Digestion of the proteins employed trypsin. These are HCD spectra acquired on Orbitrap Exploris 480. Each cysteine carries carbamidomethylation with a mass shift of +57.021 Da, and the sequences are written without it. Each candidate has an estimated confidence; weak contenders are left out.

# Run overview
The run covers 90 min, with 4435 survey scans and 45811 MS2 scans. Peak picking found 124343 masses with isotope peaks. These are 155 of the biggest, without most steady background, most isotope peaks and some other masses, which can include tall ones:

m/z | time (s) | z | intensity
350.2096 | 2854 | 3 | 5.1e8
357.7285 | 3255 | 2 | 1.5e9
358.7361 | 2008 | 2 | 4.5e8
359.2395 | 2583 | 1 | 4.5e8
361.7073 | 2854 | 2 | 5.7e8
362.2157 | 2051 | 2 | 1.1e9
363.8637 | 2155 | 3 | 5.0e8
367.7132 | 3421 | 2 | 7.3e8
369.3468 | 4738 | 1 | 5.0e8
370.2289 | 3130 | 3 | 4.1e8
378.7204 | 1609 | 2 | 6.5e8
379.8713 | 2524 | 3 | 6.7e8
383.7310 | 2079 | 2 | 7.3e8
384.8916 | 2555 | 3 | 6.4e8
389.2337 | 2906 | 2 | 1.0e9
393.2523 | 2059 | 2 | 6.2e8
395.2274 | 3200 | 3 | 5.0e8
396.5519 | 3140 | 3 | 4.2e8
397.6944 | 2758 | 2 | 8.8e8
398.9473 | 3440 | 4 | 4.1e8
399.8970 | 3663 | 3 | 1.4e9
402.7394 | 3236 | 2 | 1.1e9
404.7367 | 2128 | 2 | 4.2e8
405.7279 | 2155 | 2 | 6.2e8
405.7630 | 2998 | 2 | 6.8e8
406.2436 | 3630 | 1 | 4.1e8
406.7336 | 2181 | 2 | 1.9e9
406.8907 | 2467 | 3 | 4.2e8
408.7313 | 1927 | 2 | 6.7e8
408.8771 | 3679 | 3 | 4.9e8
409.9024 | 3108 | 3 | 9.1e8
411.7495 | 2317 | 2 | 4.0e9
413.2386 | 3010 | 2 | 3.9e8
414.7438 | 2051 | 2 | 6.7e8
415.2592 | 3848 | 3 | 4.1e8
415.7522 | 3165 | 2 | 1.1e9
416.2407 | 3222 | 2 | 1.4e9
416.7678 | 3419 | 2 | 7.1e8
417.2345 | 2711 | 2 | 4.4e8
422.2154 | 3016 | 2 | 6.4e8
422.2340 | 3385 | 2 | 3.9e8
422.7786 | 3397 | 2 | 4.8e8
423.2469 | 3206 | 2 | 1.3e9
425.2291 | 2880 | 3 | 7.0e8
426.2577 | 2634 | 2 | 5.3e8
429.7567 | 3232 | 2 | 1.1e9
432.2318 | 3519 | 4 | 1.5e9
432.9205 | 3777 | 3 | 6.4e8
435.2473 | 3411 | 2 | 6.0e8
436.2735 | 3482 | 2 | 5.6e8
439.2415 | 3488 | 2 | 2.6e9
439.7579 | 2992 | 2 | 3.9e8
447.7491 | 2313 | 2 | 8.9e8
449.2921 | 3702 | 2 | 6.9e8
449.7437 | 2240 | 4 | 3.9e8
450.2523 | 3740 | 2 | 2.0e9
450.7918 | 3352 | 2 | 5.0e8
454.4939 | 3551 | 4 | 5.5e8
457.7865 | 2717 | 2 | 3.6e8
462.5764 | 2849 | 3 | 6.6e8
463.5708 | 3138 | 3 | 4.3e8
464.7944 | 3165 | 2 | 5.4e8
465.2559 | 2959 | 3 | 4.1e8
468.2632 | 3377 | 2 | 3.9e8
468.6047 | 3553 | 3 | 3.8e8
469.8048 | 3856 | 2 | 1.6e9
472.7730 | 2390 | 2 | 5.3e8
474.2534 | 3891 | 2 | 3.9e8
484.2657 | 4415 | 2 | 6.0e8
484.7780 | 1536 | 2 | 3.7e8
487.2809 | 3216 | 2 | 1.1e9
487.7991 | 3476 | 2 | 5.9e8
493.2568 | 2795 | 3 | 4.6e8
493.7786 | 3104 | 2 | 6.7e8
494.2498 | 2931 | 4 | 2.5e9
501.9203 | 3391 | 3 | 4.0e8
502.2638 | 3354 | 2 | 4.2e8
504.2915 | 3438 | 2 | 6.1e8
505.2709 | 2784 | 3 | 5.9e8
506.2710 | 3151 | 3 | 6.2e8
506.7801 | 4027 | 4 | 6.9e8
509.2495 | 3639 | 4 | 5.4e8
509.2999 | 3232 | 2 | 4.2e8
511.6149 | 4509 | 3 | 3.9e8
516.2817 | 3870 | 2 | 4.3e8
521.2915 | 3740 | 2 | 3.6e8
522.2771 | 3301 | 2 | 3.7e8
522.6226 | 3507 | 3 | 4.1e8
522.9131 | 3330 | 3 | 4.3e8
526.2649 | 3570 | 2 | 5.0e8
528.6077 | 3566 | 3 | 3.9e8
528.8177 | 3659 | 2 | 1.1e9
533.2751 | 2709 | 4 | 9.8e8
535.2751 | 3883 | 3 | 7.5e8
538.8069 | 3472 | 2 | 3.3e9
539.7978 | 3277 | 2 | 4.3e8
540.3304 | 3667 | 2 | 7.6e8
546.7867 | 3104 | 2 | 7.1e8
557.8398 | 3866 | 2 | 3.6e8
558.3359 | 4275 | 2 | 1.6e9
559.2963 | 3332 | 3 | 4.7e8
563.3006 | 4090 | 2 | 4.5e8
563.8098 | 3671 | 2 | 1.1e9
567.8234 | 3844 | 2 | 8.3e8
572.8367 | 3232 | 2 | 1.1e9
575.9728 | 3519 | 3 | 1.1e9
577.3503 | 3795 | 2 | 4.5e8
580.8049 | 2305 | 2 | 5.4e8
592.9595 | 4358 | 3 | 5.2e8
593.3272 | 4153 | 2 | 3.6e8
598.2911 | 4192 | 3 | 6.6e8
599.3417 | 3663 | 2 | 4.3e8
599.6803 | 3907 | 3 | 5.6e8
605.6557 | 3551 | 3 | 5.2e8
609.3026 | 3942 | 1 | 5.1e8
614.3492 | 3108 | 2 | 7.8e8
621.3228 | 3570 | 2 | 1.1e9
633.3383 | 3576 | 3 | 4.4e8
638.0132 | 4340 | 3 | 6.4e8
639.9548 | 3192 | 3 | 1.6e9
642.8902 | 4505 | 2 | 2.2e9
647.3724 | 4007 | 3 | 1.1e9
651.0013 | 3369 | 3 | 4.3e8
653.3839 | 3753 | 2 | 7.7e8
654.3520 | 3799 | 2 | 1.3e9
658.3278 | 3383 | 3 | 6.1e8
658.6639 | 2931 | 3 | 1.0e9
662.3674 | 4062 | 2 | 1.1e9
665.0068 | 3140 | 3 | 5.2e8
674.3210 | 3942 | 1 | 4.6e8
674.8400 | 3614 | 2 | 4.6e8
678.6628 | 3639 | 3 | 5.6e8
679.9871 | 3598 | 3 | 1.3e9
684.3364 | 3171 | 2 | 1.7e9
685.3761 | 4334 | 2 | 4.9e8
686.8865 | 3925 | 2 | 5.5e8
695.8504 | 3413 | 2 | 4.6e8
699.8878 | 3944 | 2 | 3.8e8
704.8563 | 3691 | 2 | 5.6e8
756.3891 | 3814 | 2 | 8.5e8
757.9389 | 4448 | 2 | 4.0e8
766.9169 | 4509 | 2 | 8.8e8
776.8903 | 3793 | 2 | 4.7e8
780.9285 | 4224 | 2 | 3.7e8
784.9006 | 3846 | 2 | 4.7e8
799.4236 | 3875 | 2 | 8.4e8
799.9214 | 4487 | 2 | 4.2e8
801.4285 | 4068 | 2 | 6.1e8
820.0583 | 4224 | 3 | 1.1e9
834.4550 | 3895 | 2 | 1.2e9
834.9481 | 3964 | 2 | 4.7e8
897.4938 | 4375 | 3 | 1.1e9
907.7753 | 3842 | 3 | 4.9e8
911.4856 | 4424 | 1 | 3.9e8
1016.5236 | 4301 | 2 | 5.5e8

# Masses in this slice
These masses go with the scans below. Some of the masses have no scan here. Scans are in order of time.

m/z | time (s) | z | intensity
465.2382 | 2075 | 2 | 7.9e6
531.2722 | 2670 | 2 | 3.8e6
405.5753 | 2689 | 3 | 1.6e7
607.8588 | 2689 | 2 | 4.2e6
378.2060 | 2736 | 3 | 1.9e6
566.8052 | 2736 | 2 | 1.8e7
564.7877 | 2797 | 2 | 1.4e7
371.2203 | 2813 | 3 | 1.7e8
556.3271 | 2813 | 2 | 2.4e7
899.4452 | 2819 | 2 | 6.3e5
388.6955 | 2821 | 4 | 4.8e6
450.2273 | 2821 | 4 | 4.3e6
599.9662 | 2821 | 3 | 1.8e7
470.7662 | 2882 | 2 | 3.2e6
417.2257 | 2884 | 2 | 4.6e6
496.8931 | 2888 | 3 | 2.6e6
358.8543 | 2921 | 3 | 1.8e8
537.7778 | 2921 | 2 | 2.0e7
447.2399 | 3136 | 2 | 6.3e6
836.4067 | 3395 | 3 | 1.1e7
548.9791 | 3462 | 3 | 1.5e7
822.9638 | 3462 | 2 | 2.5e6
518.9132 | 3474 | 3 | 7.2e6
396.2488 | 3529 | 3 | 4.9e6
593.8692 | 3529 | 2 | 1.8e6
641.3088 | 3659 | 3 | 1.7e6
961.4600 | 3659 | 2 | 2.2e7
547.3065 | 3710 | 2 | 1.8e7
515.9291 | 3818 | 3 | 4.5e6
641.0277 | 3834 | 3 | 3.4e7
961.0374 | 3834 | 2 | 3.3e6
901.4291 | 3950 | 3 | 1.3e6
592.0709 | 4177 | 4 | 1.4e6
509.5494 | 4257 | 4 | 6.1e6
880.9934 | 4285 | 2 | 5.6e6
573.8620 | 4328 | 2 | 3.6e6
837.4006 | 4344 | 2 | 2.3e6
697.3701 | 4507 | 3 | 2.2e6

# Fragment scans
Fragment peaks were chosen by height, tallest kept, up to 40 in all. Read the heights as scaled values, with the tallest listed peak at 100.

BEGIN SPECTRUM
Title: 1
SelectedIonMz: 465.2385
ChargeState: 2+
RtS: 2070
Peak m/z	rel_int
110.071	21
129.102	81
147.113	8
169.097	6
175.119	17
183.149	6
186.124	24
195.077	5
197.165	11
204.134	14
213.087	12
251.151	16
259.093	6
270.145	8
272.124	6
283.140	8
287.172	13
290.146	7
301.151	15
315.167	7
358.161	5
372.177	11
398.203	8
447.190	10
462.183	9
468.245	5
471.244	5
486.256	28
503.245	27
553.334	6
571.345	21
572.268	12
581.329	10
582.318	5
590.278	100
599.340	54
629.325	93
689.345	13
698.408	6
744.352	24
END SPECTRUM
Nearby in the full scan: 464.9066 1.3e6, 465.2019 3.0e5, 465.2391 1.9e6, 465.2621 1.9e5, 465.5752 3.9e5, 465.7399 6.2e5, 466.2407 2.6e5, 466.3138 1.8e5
Fragment matches: 169.10 = b2-NH3; 175.12 = y1; 186.12 = b2; 283.14 = b3-H2O; 290.15 = y2; 301.15 = b3; 315.17 = y5^2+; 358.16 = int LED; 398.20 = b4; 629.33 = y5; 744.35 = y6
Best hit: GKDPLEDR, probability 0.99

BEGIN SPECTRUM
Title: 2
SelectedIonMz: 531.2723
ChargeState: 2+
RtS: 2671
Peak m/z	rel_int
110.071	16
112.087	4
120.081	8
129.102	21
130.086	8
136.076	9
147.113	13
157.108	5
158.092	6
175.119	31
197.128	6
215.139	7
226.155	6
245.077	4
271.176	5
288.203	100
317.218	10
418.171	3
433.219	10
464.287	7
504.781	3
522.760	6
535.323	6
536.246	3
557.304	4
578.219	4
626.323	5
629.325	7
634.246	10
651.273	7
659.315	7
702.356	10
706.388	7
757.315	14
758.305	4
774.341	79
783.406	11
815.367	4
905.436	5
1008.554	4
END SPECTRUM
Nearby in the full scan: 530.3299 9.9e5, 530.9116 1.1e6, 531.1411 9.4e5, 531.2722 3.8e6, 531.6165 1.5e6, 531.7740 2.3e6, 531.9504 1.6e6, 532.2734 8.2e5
Fragment matches: 112.09 = imm R-NH3; 120.08 = imm F; 157.11 = y1-H2O; 158.09 = y1-NH3; 175.12 = y1; 245.08 = int ED; 271.18 = y2-NH3; 288.20 = y2; 433.22 = b3; 522.76 = p-NH3^2+; 629.33 = y5; 659.32 = b5; 757.32 = b6-NH3; 774.34 = b6; 905.44 = y7
Best hit: RFEPEDIR, probability 0.99

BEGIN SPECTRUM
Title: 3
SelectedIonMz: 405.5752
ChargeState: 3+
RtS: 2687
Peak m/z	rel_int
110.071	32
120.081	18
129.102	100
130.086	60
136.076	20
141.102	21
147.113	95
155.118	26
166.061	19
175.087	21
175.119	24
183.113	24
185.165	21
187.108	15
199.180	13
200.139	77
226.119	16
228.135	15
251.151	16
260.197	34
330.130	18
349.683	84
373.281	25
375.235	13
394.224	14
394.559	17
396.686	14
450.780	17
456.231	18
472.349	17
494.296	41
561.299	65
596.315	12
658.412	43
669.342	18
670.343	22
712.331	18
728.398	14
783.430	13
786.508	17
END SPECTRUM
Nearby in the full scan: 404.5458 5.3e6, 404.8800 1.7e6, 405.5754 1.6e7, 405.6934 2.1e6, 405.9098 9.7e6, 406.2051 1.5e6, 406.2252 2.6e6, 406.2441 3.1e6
Fragment matches: 129.10 = y1-H2O; 130.09 = y1-NH3; 147.11 = y1; 200.14 = a2; 228.14 = b2; 260.20 = y2; 373.28 = y3; 450.78 = y8^2+; 472.35 = y4; 494.30 = y9^2+; 596.32 = b6-H2O; 658.41 = y6; 786.51 = y7
Best hit: NLSNKGEVLIK, probability 0.99

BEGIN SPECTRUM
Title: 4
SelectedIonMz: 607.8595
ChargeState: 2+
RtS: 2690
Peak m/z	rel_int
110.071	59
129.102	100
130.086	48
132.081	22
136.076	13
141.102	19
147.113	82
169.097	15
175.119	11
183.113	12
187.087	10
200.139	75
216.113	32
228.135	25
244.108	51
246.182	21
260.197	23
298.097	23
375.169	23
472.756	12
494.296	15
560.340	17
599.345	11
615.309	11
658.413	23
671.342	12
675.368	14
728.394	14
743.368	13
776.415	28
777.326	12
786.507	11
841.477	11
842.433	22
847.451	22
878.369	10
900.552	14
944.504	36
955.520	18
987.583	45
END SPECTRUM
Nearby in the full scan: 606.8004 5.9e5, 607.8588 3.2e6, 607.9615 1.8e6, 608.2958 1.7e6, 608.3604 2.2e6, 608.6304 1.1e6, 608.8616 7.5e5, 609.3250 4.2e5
Same neutral mass as scan 3, at another charge and at about the same time. Recurring here: that scan's b2, y1, y2, y6, y7 and y9^2+.
Fragment matches: 129.10 = y1-H2O; 130.09 = y1-NH3; 147.11 = y1; 200.14 = a2; 228.14 = b2; 260.20 = y2; 494.30 = y9^2+; 599.35 = p-NH3^2+; 658.41 = y6; 743.37 = b7; 786.51 = y7; 842.43 = b8; 900.55 = y8; 955.52 = b9; 987.58 = y9
Best hit: NLSNKGEVLIK, probability 0.99

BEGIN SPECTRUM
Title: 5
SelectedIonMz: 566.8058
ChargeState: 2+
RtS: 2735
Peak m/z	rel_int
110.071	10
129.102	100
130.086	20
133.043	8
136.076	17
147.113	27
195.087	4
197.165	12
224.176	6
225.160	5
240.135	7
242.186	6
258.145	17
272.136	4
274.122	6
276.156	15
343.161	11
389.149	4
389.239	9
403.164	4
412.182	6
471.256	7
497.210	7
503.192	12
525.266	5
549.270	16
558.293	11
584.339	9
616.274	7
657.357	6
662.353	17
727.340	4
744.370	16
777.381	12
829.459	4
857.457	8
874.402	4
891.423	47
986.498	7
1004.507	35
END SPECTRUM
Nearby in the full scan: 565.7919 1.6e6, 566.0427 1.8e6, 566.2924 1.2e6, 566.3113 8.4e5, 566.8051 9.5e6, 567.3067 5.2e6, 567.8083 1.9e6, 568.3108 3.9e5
Fragment matches: 129.10 = y1-H2O; 130.09 = y1-NH3; 133.04 = imm C(cam); 147.11 = y1; 224.18 = b2-H2O; 225.16 = b2-NH3; 242.19 = b2; 258.15 = y2-H2O; 274.12 = int LC; 276.16 = y2; 343.16 = int LND; 389.15 = int DLC; 389.24 = y3; 403.16 = int CIE; 471.26 = b4; 503.19 = int NDLC; 549.27 = y4; 558.29 = p-NH3^2+; 584.34 = b5; 662.35 = y5; 727.34 = b6-NH3; 744.37 = b6; 777.38 = y6; 829.46 = a7; 857.46 = b7; 874.40 = y7-NH3; 891.42 = y7; 986.50 = b8; 1004.51 = y8
Best hit: KLNDLCIEK, probability 0.99

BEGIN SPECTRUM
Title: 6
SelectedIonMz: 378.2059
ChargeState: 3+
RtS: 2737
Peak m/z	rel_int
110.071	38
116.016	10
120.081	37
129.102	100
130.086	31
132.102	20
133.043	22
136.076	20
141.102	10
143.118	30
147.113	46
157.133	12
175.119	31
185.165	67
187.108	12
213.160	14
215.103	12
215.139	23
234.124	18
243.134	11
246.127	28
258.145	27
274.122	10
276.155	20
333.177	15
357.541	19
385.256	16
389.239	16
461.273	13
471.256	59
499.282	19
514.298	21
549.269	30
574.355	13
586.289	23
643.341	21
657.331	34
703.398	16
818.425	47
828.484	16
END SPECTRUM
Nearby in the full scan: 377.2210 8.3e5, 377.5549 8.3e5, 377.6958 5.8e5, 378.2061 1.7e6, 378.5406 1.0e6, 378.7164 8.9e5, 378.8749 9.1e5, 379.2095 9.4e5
The same neutral mass as scan 5, at another charge and at about the same time. Shared peaks include scan 5's b4, y1, y2, y3 and y4.
Fragment matches: 129.10 = y1-H2O; 130.09 = y1-NH3; 133.04 = imm C(cam); 147.11 = y1; 258.15 = y2-H2O; 276.16 = y2; 389.24 = y3; 471.26 = b4; 549.27 = y4
Best hit: KLNDLCIEK, probability 0.99
Probably co-isolated: VIVDELKGEK [z=3] - 213.16 = b2; 333.18 = y3; 461.27 = y4; 574.36 = y5; 703.40 = y6; 818.43 = y7

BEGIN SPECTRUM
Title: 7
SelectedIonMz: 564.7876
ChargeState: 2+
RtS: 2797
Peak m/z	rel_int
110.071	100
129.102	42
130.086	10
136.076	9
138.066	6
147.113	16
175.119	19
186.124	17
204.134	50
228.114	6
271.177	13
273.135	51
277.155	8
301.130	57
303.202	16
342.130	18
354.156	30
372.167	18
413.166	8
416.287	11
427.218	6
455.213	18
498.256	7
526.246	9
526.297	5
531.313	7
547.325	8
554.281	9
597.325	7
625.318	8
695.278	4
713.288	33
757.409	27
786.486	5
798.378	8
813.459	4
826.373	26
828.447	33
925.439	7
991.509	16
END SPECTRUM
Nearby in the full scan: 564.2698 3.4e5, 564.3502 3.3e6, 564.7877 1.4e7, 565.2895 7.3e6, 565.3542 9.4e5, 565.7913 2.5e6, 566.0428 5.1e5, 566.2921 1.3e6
Fragment matches: 110.07 = imm H; 129.10 = y1-H2O; 130.09 = y1-NH3; 136.08 = imm Y; 147.11 = y1; 186.12 = y2-H2O; 204.13 = y2; 273.14 = a2; 301.13 = b2; 303.20 = y3; 342.13 = int PED; 354.16 = b3-H2O; 372.17 = b3; 413.17 = int APED; 416.29 = y4; 455.21 = int PEDL; 531.31 = y5; 554.28 = int PEDLV; 695.28 = b6-H2O; 713.29 = b6; 757.41 = y7; 798.38 = a7; 826.37 = b7; 828.45 = y8; 925.44 = b8; 991.51 = y9
Best hit: HYAPEDLVGK, probability 0.99

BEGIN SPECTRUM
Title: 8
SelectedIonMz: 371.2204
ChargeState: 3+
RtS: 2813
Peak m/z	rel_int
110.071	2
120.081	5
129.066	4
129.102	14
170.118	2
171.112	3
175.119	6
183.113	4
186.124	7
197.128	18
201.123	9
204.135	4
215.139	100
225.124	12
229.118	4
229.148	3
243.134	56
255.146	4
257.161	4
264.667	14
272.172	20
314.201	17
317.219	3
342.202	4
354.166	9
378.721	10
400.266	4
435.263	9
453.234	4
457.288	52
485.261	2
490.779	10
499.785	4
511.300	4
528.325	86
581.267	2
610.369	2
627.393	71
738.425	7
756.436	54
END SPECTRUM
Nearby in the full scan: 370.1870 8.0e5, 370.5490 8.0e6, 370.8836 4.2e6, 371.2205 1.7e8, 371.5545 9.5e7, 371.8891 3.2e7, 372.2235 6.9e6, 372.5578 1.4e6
Fragment matches: 129.07 = int AG; 171.11 = int VA; 175.12 = y1; 186.12 = int GK; 201.12 = int EV-CO; 215.14 = a2; 225.12 = b2-H2O; 229.12 = int EV; 229.15 = y4^2+; 243.13 = b2; 255.15 = y2-NH3; 257.16 = int AGK; 264.67 = y5^2+; 272.17 = y2; 314.20 = y6^2+; 342.20 = int IEV; 378.72 = y7^2+; 400.27 = y3; 435.26 = y8^2+; 457.29 = y4; 485.26 = b4; 490.78 = y9-H2O^2+; 499.79 = y9^2+; 511.30 = y5-NH3; 528.33 = y5; 610.37 = y6-NH3; 627.39 = y6; 738.43 = y7-H2O; 756.44 = y7
Best hit: LEIEVAGKPR, probability 0.99

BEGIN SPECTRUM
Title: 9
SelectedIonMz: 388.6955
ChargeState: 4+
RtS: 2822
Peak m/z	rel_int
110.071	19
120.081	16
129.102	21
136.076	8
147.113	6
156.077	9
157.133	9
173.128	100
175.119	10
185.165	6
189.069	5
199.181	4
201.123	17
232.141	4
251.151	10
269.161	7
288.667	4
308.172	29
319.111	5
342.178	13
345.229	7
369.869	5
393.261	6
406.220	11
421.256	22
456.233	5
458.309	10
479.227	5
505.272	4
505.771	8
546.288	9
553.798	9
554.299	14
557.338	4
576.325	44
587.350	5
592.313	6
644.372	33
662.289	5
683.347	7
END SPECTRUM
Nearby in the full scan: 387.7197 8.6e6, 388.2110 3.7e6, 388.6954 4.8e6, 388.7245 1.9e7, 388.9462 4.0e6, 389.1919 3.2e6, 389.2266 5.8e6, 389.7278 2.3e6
Fragment matches: 110.07 = imm H; 175.12 = y1; 342.18 = y5^2+; 456.23 = y7^2+; 505.77 = y8^2+; 546.29 = y4; 683.35 = y5
Best hit: GM(+15.99)HVTVDIHEEIR, probability 0.90

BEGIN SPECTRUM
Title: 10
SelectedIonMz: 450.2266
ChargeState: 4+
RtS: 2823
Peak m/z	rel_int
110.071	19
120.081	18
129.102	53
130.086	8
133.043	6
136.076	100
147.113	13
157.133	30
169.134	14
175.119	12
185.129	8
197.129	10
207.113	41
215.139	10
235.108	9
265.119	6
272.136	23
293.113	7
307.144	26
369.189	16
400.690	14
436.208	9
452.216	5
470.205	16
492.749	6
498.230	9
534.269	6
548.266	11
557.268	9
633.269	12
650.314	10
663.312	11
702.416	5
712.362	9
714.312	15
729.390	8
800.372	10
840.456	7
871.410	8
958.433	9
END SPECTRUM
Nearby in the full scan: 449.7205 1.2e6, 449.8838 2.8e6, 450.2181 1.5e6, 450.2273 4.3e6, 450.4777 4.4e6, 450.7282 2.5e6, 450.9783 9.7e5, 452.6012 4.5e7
Fragment matches: 129.10 = y1-H2O; 130.09 = y1-NH3; 133.04 = imm C(cam); 136.08 = imm Y; 147.11 = y1; 169.13 = int PV-CO; 197.13 = int PV; 215.14 = int TL; 265.12 = int EY-CO; 272.14 = b2; 293.11 = int EY; 307.14 = y2; 369.19 = b3; 470.21 = y3; 498.23 = b4; 633.27 = y4; 712.36 = b6; 840.46 = b7; 958.43 = y7
Best hit: RDPETLKPVEYYCK, probability 0.99

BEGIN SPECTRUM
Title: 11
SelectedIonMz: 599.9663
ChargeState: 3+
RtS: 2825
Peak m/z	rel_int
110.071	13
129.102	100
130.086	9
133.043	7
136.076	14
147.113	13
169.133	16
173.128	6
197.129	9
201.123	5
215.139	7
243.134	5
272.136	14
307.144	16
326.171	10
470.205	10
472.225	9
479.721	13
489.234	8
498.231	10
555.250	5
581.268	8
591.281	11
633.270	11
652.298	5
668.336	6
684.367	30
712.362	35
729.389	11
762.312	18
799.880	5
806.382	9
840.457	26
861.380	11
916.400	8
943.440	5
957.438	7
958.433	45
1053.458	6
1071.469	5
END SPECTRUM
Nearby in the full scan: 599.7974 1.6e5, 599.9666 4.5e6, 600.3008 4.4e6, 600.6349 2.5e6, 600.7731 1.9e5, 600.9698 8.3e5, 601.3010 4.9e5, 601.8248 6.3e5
The same neutral mass as scan 10, in a different charge state and at about the same time. Shared peaks include scan 10's b4, b6, b7, y1, y2, y3, y4 and y7.
Fragment matches: 129.10 = y1-H2O; 130.09 = y1-NH3; 133.04 = imm C(cam); 136.08 = imm Y; 147.11 = y1; 169.13 = int PV-CO; 197.13 = int PV; 215.14 = int TL; 272.14 = b2; 307.14 = y2; 326.17 = int PVE; 470.21 = y3; 479.72 = y7^2+; 489.23 = int PVEY; 498.23 = b4; 581.27 = b5-H2O; 633.27 = y4; 652.30 = int PVEYY; 684.37 = a6; 712.36 = b6; 762.31 = y5; 840.46 = b7; 861.38 = y6; 958.43 = y7
Best hit: RDPETLKPVEYYCK, probability 0.99

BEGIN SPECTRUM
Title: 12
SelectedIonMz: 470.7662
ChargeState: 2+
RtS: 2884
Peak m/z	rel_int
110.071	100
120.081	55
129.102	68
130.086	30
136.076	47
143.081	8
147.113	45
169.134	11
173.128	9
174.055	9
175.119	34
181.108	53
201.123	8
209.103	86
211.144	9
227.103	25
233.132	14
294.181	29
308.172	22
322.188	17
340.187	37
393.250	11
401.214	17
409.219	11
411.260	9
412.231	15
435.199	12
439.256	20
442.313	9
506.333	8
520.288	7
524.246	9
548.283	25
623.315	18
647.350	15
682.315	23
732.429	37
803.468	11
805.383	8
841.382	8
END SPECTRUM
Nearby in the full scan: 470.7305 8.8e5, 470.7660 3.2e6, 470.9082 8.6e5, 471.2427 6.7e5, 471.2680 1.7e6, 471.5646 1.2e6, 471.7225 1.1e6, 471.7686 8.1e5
Fragment matches: 110.07 = imm H; 120.08 = imm F; 129.10 = y1-H2O; 130.09 = y1-NH3; 147.11 = y1; 181.11 = a2; 209.10 = b2; 227.10 = int PE; 294.18 = y2; 340.19 = int PEI; 393.25 = y3; 435.20 = b4; 439.26 = int PEIV; 506.33 = y4; 520.29 = a5; 548.28 = b5; 647.35 = b6; 732.43 = y6; 803.47 = y7
Best hit: HAPEIVFK, probability 0.99

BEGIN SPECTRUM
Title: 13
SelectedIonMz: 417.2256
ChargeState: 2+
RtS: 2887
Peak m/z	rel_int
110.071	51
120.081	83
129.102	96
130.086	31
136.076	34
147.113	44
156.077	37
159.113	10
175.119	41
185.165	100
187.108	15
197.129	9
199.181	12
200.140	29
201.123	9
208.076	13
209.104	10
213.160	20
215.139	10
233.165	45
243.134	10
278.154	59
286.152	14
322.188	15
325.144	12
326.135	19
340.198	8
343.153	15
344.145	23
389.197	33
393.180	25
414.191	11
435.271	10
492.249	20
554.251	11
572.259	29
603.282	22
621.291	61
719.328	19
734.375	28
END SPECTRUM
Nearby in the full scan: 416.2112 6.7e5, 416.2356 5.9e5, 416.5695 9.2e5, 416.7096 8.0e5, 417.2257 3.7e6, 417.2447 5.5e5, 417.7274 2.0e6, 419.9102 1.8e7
Fragment matches: 129.10 = y1-H2O; 130.09 = y1-NH3; 147.11 = y1; 185.17 = a2; 213.16 = b2; 278.15 = y2; 326.14 = int EVD-H2O; 344.15 = int EVD; 393.18 = y3; 492.25 = y4; 603.28 = y5-H2O; 621.29 = y5; 734.38 = y6
Best hit: VIEVDMK, probability 0.99

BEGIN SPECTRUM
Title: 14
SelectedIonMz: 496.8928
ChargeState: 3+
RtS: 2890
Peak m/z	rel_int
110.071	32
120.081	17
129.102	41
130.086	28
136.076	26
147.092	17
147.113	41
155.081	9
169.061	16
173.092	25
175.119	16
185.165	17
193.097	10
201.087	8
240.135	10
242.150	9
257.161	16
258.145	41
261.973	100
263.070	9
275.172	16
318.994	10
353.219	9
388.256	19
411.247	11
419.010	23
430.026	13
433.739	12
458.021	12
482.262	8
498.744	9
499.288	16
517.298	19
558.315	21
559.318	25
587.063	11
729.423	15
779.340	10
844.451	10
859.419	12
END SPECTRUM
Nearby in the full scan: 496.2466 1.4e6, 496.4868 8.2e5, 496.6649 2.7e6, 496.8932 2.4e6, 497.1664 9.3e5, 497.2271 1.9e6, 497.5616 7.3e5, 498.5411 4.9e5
Fragment matches: 110.07 = imm H; 120.08 = imm F; 129.10 = y1-H2O; 130.09 = y1-NH3; 136.08 = imm Y; 147.11 = y1; 173.09 = a2; 201.09 = b2; 258.15 = y2-H2O; 498.74 = y8^2+; 859.42 = y7
Best hit: AEYEHSVYSFEK, probability 0.90

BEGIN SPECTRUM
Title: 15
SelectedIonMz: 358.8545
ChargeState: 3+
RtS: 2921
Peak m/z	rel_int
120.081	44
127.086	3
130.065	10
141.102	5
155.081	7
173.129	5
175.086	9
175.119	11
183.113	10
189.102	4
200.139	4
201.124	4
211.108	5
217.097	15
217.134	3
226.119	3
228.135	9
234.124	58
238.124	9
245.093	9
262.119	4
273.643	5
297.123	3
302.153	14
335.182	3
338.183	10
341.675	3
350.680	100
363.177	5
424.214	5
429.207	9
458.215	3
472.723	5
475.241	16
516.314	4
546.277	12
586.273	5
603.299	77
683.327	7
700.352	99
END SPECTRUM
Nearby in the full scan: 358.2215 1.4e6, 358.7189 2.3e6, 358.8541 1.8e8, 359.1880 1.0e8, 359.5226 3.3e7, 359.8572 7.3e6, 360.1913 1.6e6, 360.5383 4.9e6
Fragment matches: 120.08 = imm F; 127.09 = int PG-CO; 155.08 = int PG; 175.12 = y1; 200.14 = a2; 211.11 = b2-NH3; 226.12 = int PGA; 228.14 = b2; 234.12 = y6^3+; 238.12 = y3^2+; 262.12 = int NF; 273.64 = y4^2+; 302.15 = y5^2+; 338.18 = y2; 350.68 = y6^2+; 363.18 = int PGAH; 424.21 = y7^2+; 458.22 = y3-NH3; 472.72 = y8-NH3^2+; 475.24 = y3; 546.28 = y4; 586.27 = y5-NH3; 603.30 = y5; 683.33 = y6-NH3; 700.35 = y6
Best hit: INFPGAHYR, probability 0.99

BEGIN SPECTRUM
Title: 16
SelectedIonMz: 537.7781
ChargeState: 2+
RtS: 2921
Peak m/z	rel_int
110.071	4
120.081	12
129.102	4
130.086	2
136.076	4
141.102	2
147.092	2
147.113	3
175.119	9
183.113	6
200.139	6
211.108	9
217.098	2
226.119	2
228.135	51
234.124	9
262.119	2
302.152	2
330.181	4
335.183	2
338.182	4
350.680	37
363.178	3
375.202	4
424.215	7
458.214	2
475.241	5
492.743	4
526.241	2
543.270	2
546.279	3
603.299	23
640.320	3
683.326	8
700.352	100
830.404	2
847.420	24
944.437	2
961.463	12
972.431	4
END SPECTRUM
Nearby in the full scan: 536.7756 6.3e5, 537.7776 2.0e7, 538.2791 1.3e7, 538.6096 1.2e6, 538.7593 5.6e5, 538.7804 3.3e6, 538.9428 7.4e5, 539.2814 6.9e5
The same neutral mass as scan 15, in a different charge state and at about the same time. Shared peaks include that scan's y2, y3, y4, y5, y5^2+, y6, y6^2+ and y7^2+.
Fragment matches: 110.07 = imm H; 120.08 = imm F; 136.08 = imm Y; 175.12 = y1; 200.14 = a2; 211.11 = b2-NH3; 226.12 = int PGA; 228.14 = b2; 234.12 = int NF-CO; 262.12 = int NF; 302.15 = y5^2+; 338.18 = y2; 350.68 = y6^2+; 363.18 = int PGAH; 375.20 = b3; 424.22 = y7^2+; 458.21 = y3-NH3; 475.24 = y3; 526.24 = int PGAHY; 546.28 = y4; 603.30 = y5; 683.33 = y6-NH3; 700.35 = y6; 847.42 = y7; 944.44 = y8-NH3; 961.46 = y8
Best hit: INFPGAHYR, probability 0.99

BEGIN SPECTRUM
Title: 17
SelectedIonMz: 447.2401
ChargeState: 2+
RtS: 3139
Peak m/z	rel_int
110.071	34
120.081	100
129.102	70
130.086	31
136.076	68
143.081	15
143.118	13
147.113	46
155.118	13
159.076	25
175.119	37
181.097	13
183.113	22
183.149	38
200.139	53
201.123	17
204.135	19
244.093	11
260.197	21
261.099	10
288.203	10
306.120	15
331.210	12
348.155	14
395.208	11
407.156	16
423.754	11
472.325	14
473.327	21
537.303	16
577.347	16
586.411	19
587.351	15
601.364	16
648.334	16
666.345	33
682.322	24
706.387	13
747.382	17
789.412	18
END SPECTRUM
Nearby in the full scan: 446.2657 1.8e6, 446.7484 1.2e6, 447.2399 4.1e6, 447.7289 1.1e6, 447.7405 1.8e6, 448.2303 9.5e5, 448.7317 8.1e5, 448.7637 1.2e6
Fragment matches: 129.10 = y1-H2O; 130.09 = y1-NH3; 136.08 = imm Y; 147.11 = y1; 200.14 = a2; 260.20 = y2; 407.16 = int ENY; 537.30 = y4; 648.33 = y5-H2O; 666.35 = y5
Best hit: NLENYLK, probability 0.80; alternatively another sequence or form, probability 0.20

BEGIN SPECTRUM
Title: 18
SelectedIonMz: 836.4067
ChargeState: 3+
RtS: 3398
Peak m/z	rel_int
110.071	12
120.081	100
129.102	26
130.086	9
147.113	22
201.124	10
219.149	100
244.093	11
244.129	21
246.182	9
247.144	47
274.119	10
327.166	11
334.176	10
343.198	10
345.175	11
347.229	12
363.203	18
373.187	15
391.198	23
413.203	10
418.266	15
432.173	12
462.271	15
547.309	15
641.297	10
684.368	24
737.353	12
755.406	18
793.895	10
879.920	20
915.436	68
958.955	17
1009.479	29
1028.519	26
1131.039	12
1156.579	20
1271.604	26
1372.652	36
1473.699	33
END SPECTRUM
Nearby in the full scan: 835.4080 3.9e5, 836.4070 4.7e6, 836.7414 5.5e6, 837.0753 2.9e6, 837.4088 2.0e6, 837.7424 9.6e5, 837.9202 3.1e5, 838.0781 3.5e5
Fragment matches: 110.07 = imm H; 120.08 = imm F; 129.10 = y1-H2O; 130.09 = y1-NH3; 147.11 = y1; 201.12 = y4-NH3^2+; 219.15 = a2; 244.09 = int DQ; 244.13 = int SGV; 246.18 = y2; 247.14 = b2; 334.18 = b3; 345.18 = int SGVT; 347.23 = y3; 363.20 = a4; 373.19 = b4-H2O; 391.20 = b4; 418.27 = y4; 547.31 = y5; 684.37 = y6; 737.35 = y13^2+; 755.41 = y7; 793.90 = y14^2+; 879.92 = y16^2+; 915.44 = y8; 958.96 = y18^2+; 1009.48 = y19^2+; 1028.52 = y9; 1131.04 = y22^2+; 1156.58 = y10; 1271.60 = y11; 1372.65 = y12; 1473.70 = y13
Best hit: VFSGVTSAGDLTTDQICAHEATVK, probability 0.99

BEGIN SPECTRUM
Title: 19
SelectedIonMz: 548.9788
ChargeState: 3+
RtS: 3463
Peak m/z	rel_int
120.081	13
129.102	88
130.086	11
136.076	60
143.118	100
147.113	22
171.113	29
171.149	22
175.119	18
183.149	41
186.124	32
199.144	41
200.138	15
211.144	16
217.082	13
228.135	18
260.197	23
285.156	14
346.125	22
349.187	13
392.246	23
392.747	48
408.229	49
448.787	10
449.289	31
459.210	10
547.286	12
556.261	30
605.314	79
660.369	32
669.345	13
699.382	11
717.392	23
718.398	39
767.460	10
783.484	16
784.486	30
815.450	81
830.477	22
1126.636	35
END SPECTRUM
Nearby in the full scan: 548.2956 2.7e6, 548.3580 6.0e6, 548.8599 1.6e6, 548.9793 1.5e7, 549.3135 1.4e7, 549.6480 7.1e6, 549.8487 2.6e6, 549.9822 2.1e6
Fragment matches: 129.10 = y1-H2O; 130.09 = y1-NH3; 136.08 = imm Y; 143.12 = a2; 147.11 = y1; 171.11 = b2; 183.15 = int LP-CO; 186.12 = int GK; 211.14 = int LP; 217.08 = int SE; 260.20 = y2; 346.13 = int SEE; 349.19 = int YGK; 408.23 = y7^2+; 459.21 = int ISEE; 556.26 = int PISEE; 605.31 = y5; 669.35 = int PISEEI; 699.38 = b7-H2O; 717.39 = b7; 718.40 = y6; 815.45 = y7; 830.48 = b8; 1126.64 = y10
Best hit: GLYGKPTLPISEEIK, probability 0.99

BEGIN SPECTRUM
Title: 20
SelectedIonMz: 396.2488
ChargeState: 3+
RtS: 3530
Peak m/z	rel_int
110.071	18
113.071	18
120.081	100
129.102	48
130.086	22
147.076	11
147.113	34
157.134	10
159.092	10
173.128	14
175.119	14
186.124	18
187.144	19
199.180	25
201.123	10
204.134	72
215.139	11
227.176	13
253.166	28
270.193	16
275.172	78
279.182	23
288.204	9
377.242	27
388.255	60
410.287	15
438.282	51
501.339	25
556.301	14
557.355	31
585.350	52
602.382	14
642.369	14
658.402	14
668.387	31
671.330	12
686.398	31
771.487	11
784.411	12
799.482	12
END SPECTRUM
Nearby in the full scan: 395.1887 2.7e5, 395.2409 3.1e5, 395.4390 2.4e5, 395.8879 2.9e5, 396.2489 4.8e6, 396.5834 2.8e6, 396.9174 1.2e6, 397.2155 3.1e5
Fragment matches: 120.08 = imm F; 129.10 = y1-H2O; 130.09 = y1-NH3; 147.11 = y1; 175.12 = b3-H2O^2+; 186.12 = y2-H2O; 187.14 = int TL-CO; 199.18 = int LL-CO; 204.13 = y2; 215.14 = int TL; 227.18 = int LL; 253.17 = b2-NH3; 270.19 = b2; 275.17 = y3; 388.26 = y4; 410.29 = a4; 438.28 = b4; 501.34 = y5; 557.36 = a5; 585.35 = b5; 602.38 = y6; 658.40 = a6; 668.39 = b6-H2O; 686.40 = b6; 771.49 = a7; 799.48 = b7
Best hit: LRPAFTLLAGK, probability 0.99

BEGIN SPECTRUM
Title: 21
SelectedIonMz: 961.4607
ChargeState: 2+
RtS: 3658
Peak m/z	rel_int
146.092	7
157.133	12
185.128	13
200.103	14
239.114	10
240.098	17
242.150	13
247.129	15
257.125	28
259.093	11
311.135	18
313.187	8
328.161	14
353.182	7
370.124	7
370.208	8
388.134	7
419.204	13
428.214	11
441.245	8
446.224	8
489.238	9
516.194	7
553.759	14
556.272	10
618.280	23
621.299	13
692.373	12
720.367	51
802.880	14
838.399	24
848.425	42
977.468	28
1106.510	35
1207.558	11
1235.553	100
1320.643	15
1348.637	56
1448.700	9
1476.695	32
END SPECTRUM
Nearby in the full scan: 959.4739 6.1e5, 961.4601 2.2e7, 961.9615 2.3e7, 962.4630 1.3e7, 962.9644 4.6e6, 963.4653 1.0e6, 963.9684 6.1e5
Fragment matches: 157.13 = int AL-CO; 185.13 = int AL; 200.10 = int QA; 242.15 = int IQ; 247.13 = y2; 257.13 = int QQ; 259.09 = int EE; 313.19 = int QAL; 328.16 = int QQA; 370.12 = int EEE-H2O; 370.21 = int IQQ; 388.13 = int EEE; 419.20 = b3; 428.21 = y4-H2O; 441.25 = int IQQA; 446.22 = y4; 489.24 = b8^2+; 516.19 = int QEEE; 553.76 = b9^2+; 556.27 = y5-H2O; 618.28 = b10^2+; 621.30 = b5; 692.37 = a6; 720.37 = b6; 802.88 = b13^2+; 838.40 = b14^2+; 848.43 = b7; 977.47 = b8; 1106.51 = b9; 1207.56 = a10; 1235.55 = b10; 1320.64 = a11; 1348.64 = b11; 1448.70 = a12; 1476.70 = b12
Best hit: RFDTTVQEEEIQQALD, probability 0.99

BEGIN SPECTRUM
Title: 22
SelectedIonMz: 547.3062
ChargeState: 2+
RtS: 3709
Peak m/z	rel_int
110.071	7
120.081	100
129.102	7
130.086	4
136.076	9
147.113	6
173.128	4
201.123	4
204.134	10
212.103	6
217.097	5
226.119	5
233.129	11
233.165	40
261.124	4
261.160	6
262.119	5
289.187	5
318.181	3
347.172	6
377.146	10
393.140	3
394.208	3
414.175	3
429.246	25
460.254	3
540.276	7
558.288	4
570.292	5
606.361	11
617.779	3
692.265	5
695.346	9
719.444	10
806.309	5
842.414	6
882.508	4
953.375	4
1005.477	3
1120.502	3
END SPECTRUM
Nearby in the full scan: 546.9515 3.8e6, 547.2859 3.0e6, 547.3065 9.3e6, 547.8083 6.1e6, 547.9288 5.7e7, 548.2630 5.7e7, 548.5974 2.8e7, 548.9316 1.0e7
Fragment matches: 120.08 = imm F; 129.10 = y1-H2O; 130.09 = y1-NH3; 136.08 = imm Y; 147.11 = y1; 201.12 = y2-NH3; 212.10 = b3; 233.13 = int PY-CO; 233.17 = int FI-CO; 261.12 = int PY; 261.16 = int FI; 289.19 = y3; 318.18 = int LGF; 606.36 = y6; 719.44 = y7; 882.51 = y8
Best hit: GGPYLGFIAAK, probability 0.99

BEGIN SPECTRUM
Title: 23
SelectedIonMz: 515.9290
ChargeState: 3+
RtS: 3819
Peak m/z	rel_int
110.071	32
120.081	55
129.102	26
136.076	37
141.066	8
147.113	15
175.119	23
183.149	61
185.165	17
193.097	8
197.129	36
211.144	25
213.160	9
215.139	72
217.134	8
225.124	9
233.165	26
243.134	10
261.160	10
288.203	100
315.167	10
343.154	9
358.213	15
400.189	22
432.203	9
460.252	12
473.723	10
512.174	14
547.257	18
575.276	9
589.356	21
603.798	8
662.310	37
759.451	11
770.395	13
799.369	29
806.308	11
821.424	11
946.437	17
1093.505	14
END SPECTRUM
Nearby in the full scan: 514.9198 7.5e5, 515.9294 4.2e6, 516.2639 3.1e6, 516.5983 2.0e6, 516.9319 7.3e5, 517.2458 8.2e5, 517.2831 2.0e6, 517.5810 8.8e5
Fragment matches: 110.07 = imm H; 120.08 = imm F; 175.12 = y1; 183.15 = int LP-CO; 211.14 = int LP; 215.14 = a2; 225.12 = b2-H2O; 233.17 = int IF-CO; 243.13 = b2; 261.16 = int IF; 288.20 = y2; 358.21 = int PIF; 400.19 = y7^2+; 432.20 = int FFH; 460.25 = y4; 473.72 = y8^2+; 547.26 = y9^2+; 575.28 = y5; 603.80 = y10^2+; 662.31 = y6; 799.37 = y7; 946.44 = y8; 1093.51 = y9
Best hit: ELPIFFHSDGDIR, probability 0.99

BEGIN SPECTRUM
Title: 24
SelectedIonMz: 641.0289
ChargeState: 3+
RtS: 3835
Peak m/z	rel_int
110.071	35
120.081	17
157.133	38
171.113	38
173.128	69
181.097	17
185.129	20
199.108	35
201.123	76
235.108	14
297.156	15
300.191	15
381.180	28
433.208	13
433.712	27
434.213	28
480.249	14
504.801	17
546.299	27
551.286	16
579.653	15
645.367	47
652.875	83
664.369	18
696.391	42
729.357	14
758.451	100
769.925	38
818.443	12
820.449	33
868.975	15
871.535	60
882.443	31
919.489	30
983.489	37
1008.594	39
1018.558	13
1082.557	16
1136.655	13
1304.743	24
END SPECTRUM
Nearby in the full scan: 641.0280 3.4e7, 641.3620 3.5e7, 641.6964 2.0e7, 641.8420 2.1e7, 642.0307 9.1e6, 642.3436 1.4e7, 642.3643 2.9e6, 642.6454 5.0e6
Fragment matches: 110.07 = imm H; 120.08 = imm F; 157.13 = a2; 171.11 = int PT-CO; 181.10 = int PT-H2O; 185.13 = b2; 199.11 = int PT; 235.11 = int FS; 297.16 = int PAQ; 433.21 = int PTFS; 434.21 = int PAQH; 504.80 = y9^2+; 546.30 = y5; 579.65 = y16^3+; 645.37 = y6; 652.88 = y12^2+; 696.39 = y13^2+; 758.45 = y7; 769.93 = y14^2+; 820.45 = y15^2+; 868.98 = y16^2+; 871.54 = y8; 1008.59 = y9; 1136.66 = y10; 1304.74 = y12
Best hit: IAPTFSPAQHIIVNLSGR, probability 0.99
Probably co-isolated: SLVTSMLAVSM(+15.99)K [z=2] - 201.12 = b2; 300.19 = b3; 381.18 = y3; 480.25 = y4; 551.29 = y5; 664.37 = y6; 882.44 = y8; 983.49 = y9; 1082.56 = y10

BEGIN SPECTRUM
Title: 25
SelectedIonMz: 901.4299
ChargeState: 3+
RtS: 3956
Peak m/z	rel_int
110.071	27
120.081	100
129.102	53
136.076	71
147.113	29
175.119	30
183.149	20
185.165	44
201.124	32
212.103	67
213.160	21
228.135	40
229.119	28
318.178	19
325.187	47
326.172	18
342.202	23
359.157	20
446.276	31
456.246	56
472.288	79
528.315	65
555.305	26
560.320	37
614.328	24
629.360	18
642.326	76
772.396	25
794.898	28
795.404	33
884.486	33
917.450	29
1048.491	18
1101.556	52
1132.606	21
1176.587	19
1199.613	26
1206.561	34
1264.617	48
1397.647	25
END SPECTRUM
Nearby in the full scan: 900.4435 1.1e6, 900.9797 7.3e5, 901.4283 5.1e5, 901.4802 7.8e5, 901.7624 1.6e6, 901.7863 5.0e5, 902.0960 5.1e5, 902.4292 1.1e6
Fragment matches: 110.07 = imm H; 120.08 = imm F; 129.10 = y1-H2O; 136.08 = imm Y; 147.11 = y1; 228.14 = int GGL; 318.18 = y3; 528.32 = y5; 629.36 = y6; 917.45 = y8; 1048.49 = y9; 1206.56 = y11; 1397.65 = b13
Best hit: DAFPNDHPLYGGLVGTMCQTPLGNK, probability 0.90
Probably co-isolated: VLPNLYSELNADPVTR [z=2] - 175.12 = y1; 213.16 = b2; 472.29 = y4; 772.40 = y7; 1101.56 = y10; 1264.62 = y11

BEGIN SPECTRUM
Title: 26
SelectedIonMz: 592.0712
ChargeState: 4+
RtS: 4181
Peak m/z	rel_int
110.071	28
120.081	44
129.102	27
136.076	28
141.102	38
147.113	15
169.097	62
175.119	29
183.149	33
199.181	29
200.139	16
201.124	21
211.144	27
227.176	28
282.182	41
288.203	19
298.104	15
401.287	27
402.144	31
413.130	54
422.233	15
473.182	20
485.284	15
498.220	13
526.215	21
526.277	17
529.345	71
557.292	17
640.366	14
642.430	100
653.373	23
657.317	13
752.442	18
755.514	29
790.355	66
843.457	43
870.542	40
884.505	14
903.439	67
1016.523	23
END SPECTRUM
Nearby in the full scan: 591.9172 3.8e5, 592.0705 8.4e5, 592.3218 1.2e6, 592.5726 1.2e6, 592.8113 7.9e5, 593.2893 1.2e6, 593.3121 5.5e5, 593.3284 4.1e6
Fragment matches: 110.07 = imm H; 120.08 = imm F; 175.12 = y1; 485.28 = b5; 653.37 = b7; 752.44 = b8; 884.51 = y8
Best hit: RGGTLPAVMNAANEVAVHAFLAR, probability 0.60; alternatively another sequence or form, probability 0.40

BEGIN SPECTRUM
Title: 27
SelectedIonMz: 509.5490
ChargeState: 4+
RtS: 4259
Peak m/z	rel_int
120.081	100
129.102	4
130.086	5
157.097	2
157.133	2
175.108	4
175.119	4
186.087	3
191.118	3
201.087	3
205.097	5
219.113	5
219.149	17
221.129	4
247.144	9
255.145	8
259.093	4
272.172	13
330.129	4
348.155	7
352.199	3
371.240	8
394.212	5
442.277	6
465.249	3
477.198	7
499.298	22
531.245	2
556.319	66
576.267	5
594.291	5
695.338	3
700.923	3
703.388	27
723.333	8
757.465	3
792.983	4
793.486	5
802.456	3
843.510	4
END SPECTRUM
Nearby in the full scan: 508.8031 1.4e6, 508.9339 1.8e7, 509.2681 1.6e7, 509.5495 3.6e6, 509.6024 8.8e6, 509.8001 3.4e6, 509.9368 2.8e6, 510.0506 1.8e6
Fragment matches: 120.08 = imm F; 129.10 = y1-H2O; 130.09 = y1-NH3; 175.11 = a2; 371.24 = y7-H2O^2+; 700.92 = y12^2+; 757.47 = y13^2+; 792.98 = y14^2+; 793.49 = y14^2+ isotope; 843.51 = y15^2+
Best hit: TTFTALLLRQMVKGLQSK, probability 0.60; alternatively another sequence or form, probability 0.40
Probably co-isolated: FVFAEEVFGGAVPR [z=3] - 175.12 = y1; 247.14 = b2; 272.17 = y2; 394.21 = b3; 442.28 = y4; 465.25 = b4; 499.30 = y5; 556.32 = y6; 594.29 = b5; 703.39 = y7; 723.33 = b6; 802.46 = y8

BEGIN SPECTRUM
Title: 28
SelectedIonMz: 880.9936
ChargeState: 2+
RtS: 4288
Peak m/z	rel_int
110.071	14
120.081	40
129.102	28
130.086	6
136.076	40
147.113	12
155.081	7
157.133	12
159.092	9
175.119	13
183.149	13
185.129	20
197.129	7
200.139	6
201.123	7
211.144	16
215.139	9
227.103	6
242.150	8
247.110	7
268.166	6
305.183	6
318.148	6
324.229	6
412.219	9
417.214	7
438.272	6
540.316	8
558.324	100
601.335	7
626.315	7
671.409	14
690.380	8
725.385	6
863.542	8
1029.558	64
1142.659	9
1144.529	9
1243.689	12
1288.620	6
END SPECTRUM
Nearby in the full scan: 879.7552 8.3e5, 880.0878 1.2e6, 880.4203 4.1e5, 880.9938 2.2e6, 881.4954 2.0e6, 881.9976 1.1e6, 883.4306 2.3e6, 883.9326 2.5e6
Fragment matches: 129.10 = y1-H2O; 130.09 = y1-NH3; 136.08 = imm Y; 147.11 = y1; 157.13 = a2; 185.13 = b2; 242.15 = int ALG; 305.18 = y3; 601.34 = b6-H2O; 626.32 = int PELTNA; 690.38 = y7; 1029.56 = y10; 1243.69 = y12
Best hit: IALGYTLPELTNAVTGK, probability 0.90

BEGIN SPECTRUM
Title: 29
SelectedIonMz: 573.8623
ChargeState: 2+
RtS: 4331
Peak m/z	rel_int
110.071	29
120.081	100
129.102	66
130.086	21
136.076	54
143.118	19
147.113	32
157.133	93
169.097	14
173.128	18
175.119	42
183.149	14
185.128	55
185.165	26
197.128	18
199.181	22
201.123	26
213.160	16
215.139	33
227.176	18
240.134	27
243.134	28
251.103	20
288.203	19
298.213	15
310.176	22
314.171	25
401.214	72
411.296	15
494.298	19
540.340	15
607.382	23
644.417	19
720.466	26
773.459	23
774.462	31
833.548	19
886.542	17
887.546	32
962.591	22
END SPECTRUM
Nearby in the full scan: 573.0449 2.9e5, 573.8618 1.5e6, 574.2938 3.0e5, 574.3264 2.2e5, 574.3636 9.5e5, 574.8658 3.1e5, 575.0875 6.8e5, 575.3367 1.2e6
Fragment matches: 129.10 = y1-H2O; 130.09 = y1-NH3; 136.08 = imm Y; 147.11 = y1; 157.13 = a2; 185.13 = b2; 298.21 = int ILA; 310.18 = y2; 314.17 = b3; 411.30 = int IILA; 494.30 = y4; 540.34 = b5; 607.38 = y5; 720.47 = y6; 833.55 = y7; 962.59 = y8
Best hit: ALEIILAIYK, probability 0.99

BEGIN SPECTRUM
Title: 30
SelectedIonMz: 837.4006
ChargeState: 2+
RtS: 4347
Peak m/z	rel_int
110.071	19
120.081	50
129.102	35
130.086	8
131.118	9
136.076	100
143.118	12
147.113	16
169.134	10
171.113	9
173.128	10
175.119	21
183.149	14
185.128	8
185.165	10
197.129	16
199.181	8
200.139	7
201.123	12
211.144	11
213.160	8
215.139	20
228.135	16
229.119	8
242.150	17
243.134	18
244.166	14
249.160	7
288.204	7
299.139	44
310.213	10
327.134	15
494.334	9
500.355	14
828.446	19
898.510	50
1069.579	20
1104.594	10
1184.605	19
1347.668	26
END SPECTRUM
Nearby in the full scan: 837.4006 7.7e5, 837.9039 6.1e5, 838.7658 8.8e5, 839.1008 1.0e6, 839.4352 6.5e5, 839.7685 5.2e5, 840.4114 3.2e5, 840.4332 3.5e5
Fragment matches: 136.08 = imm Y; 175.12 = y1; 185.17 = int LV-CO; 201.12 = int DL-CO; 213.16 = int LV; 229.12 = int DL; 288.20 = y2; 299.14 = a2; 327.13 = b2; 500.36 = y4; 898.51 = y7; 1069.58 = y9; 1184.61 = y10; 1347.67 = y11
Best hit: YYYDGNPWDLVIR, probability 0.99

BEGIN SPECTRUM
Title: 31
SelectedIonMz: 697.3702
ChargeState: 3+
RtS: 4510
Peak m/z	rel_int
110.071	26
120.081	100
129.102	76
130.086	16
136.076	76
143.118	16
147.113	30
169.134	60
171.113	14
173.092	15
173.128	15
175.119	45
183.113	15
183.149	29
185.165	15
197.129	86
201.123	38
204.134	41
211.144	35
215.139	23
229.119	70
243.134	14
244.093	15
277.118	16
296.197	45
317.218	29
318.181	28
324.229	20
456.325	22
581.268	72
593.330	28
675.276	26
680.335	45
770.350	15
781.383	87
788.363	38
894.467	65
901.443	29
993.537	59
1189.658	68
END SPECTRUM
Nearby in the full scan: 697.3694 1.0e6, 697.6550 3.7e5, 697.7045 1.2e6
Fragment matches: 136.08 = imm Y; 169.13 = int PV-CO; 173.09 = b2; 173.13 = int TV-CO; 175.12 = y1; 183.11 = int TV-H2O; 183.15 = int IP-CO; 197.13 = int PV; 201.12 = int TV; 211.14 = int IP; 215.14 = int LT; 244.09 = int DQ; 296.20 = int PVV; 324.23 = int IIP; 581.27 = y4; 675.28 = b7; 680.34 = y5; 770.35 = b8-H2O; 781.38 = y6; 788.36 = b8; 894.47 = y7; 901.44 = b9; 993.54 = y8; 1189.66 = y10
Best hit: TADQAGMIIPVVLTVYQDR, probability 0.99

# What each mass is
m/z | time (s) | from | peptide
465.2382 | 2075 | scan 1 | GKDPLEDR
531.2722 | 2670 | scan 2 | RFEPEDIR
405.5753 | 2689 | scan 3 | NLSNKGEVLIK
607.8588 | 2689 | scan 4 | NLSNKGEVLIK
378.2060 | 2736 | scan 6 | KLNDLCIEK
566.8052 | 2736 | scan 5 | KLNDLCIEK
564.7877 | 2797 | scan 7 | HYAPEDLVGK
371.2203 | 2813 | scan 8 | LEIEVAGKPR
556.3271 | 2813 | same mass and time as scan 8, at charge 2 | LEIEVAGKPR
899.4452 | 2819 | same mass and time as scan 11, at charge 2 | RDPETLKPVEYYCK
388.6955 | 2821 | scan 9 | GM(+15.99)HVTVDIHEEIR
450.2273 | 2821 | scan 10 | RDPETLKPVEYYCK
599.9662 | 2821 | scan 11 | RDPETLKPVEYYCK
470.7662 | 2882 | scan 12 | HAPEIVFK
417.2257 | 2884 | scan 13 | VIEVDMK
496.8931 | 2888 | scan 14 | AEYEHSVYSFEK
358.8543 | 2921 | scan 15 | INFPGAHYR
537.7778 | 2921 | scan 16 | INFPGAHYR
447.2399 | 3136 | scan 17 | NLENYLK (uncertain)
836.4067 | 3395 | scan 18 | VFSGVTSAGDLTTDQICAHEATVK
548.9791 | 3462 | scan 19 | GLYGKPTLPISEEIK
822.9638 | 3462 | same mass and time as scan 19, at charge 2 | GLYGKPTLPISEEIK
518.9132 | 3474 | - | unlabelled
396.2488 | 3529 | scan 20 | LRPAFTLLAGK
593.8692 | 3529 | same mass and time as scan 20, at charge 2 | LRPAFTLLAGK
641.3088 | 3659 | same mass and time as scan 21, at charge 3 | RFDTTVQEEEIQQALD
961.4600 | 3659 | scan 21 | RFDTTVQEEEIQQALD
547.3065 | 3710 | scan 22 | GGPYLGFIAAK
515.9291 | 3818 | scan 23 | ELPIFFHSDGDIR
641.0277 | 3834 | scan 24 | IAPTFSPAQHIIVNLSGR
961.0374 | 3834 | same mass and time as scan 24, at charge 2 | IAPTFSPAQHIIVNLSGR
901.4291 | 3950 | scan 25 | DAFPNDHPLYGGLVGTMCQTPLGNK
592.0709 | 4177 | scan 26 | RGGTLPAVMNAANEVAVHAFLAR (uncertain)
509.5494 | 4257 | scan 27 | TTFTALLLRQMVKGLQSK (uncertain)
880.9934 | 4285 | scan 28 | IALGYTLPELTNAVTGK
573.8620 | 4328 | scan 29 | ALEIILAIYK
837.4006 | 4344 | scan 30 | YYYDGNPWDLVIR
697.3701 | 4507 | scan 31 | TADQAGMIIPVVLTVYQDR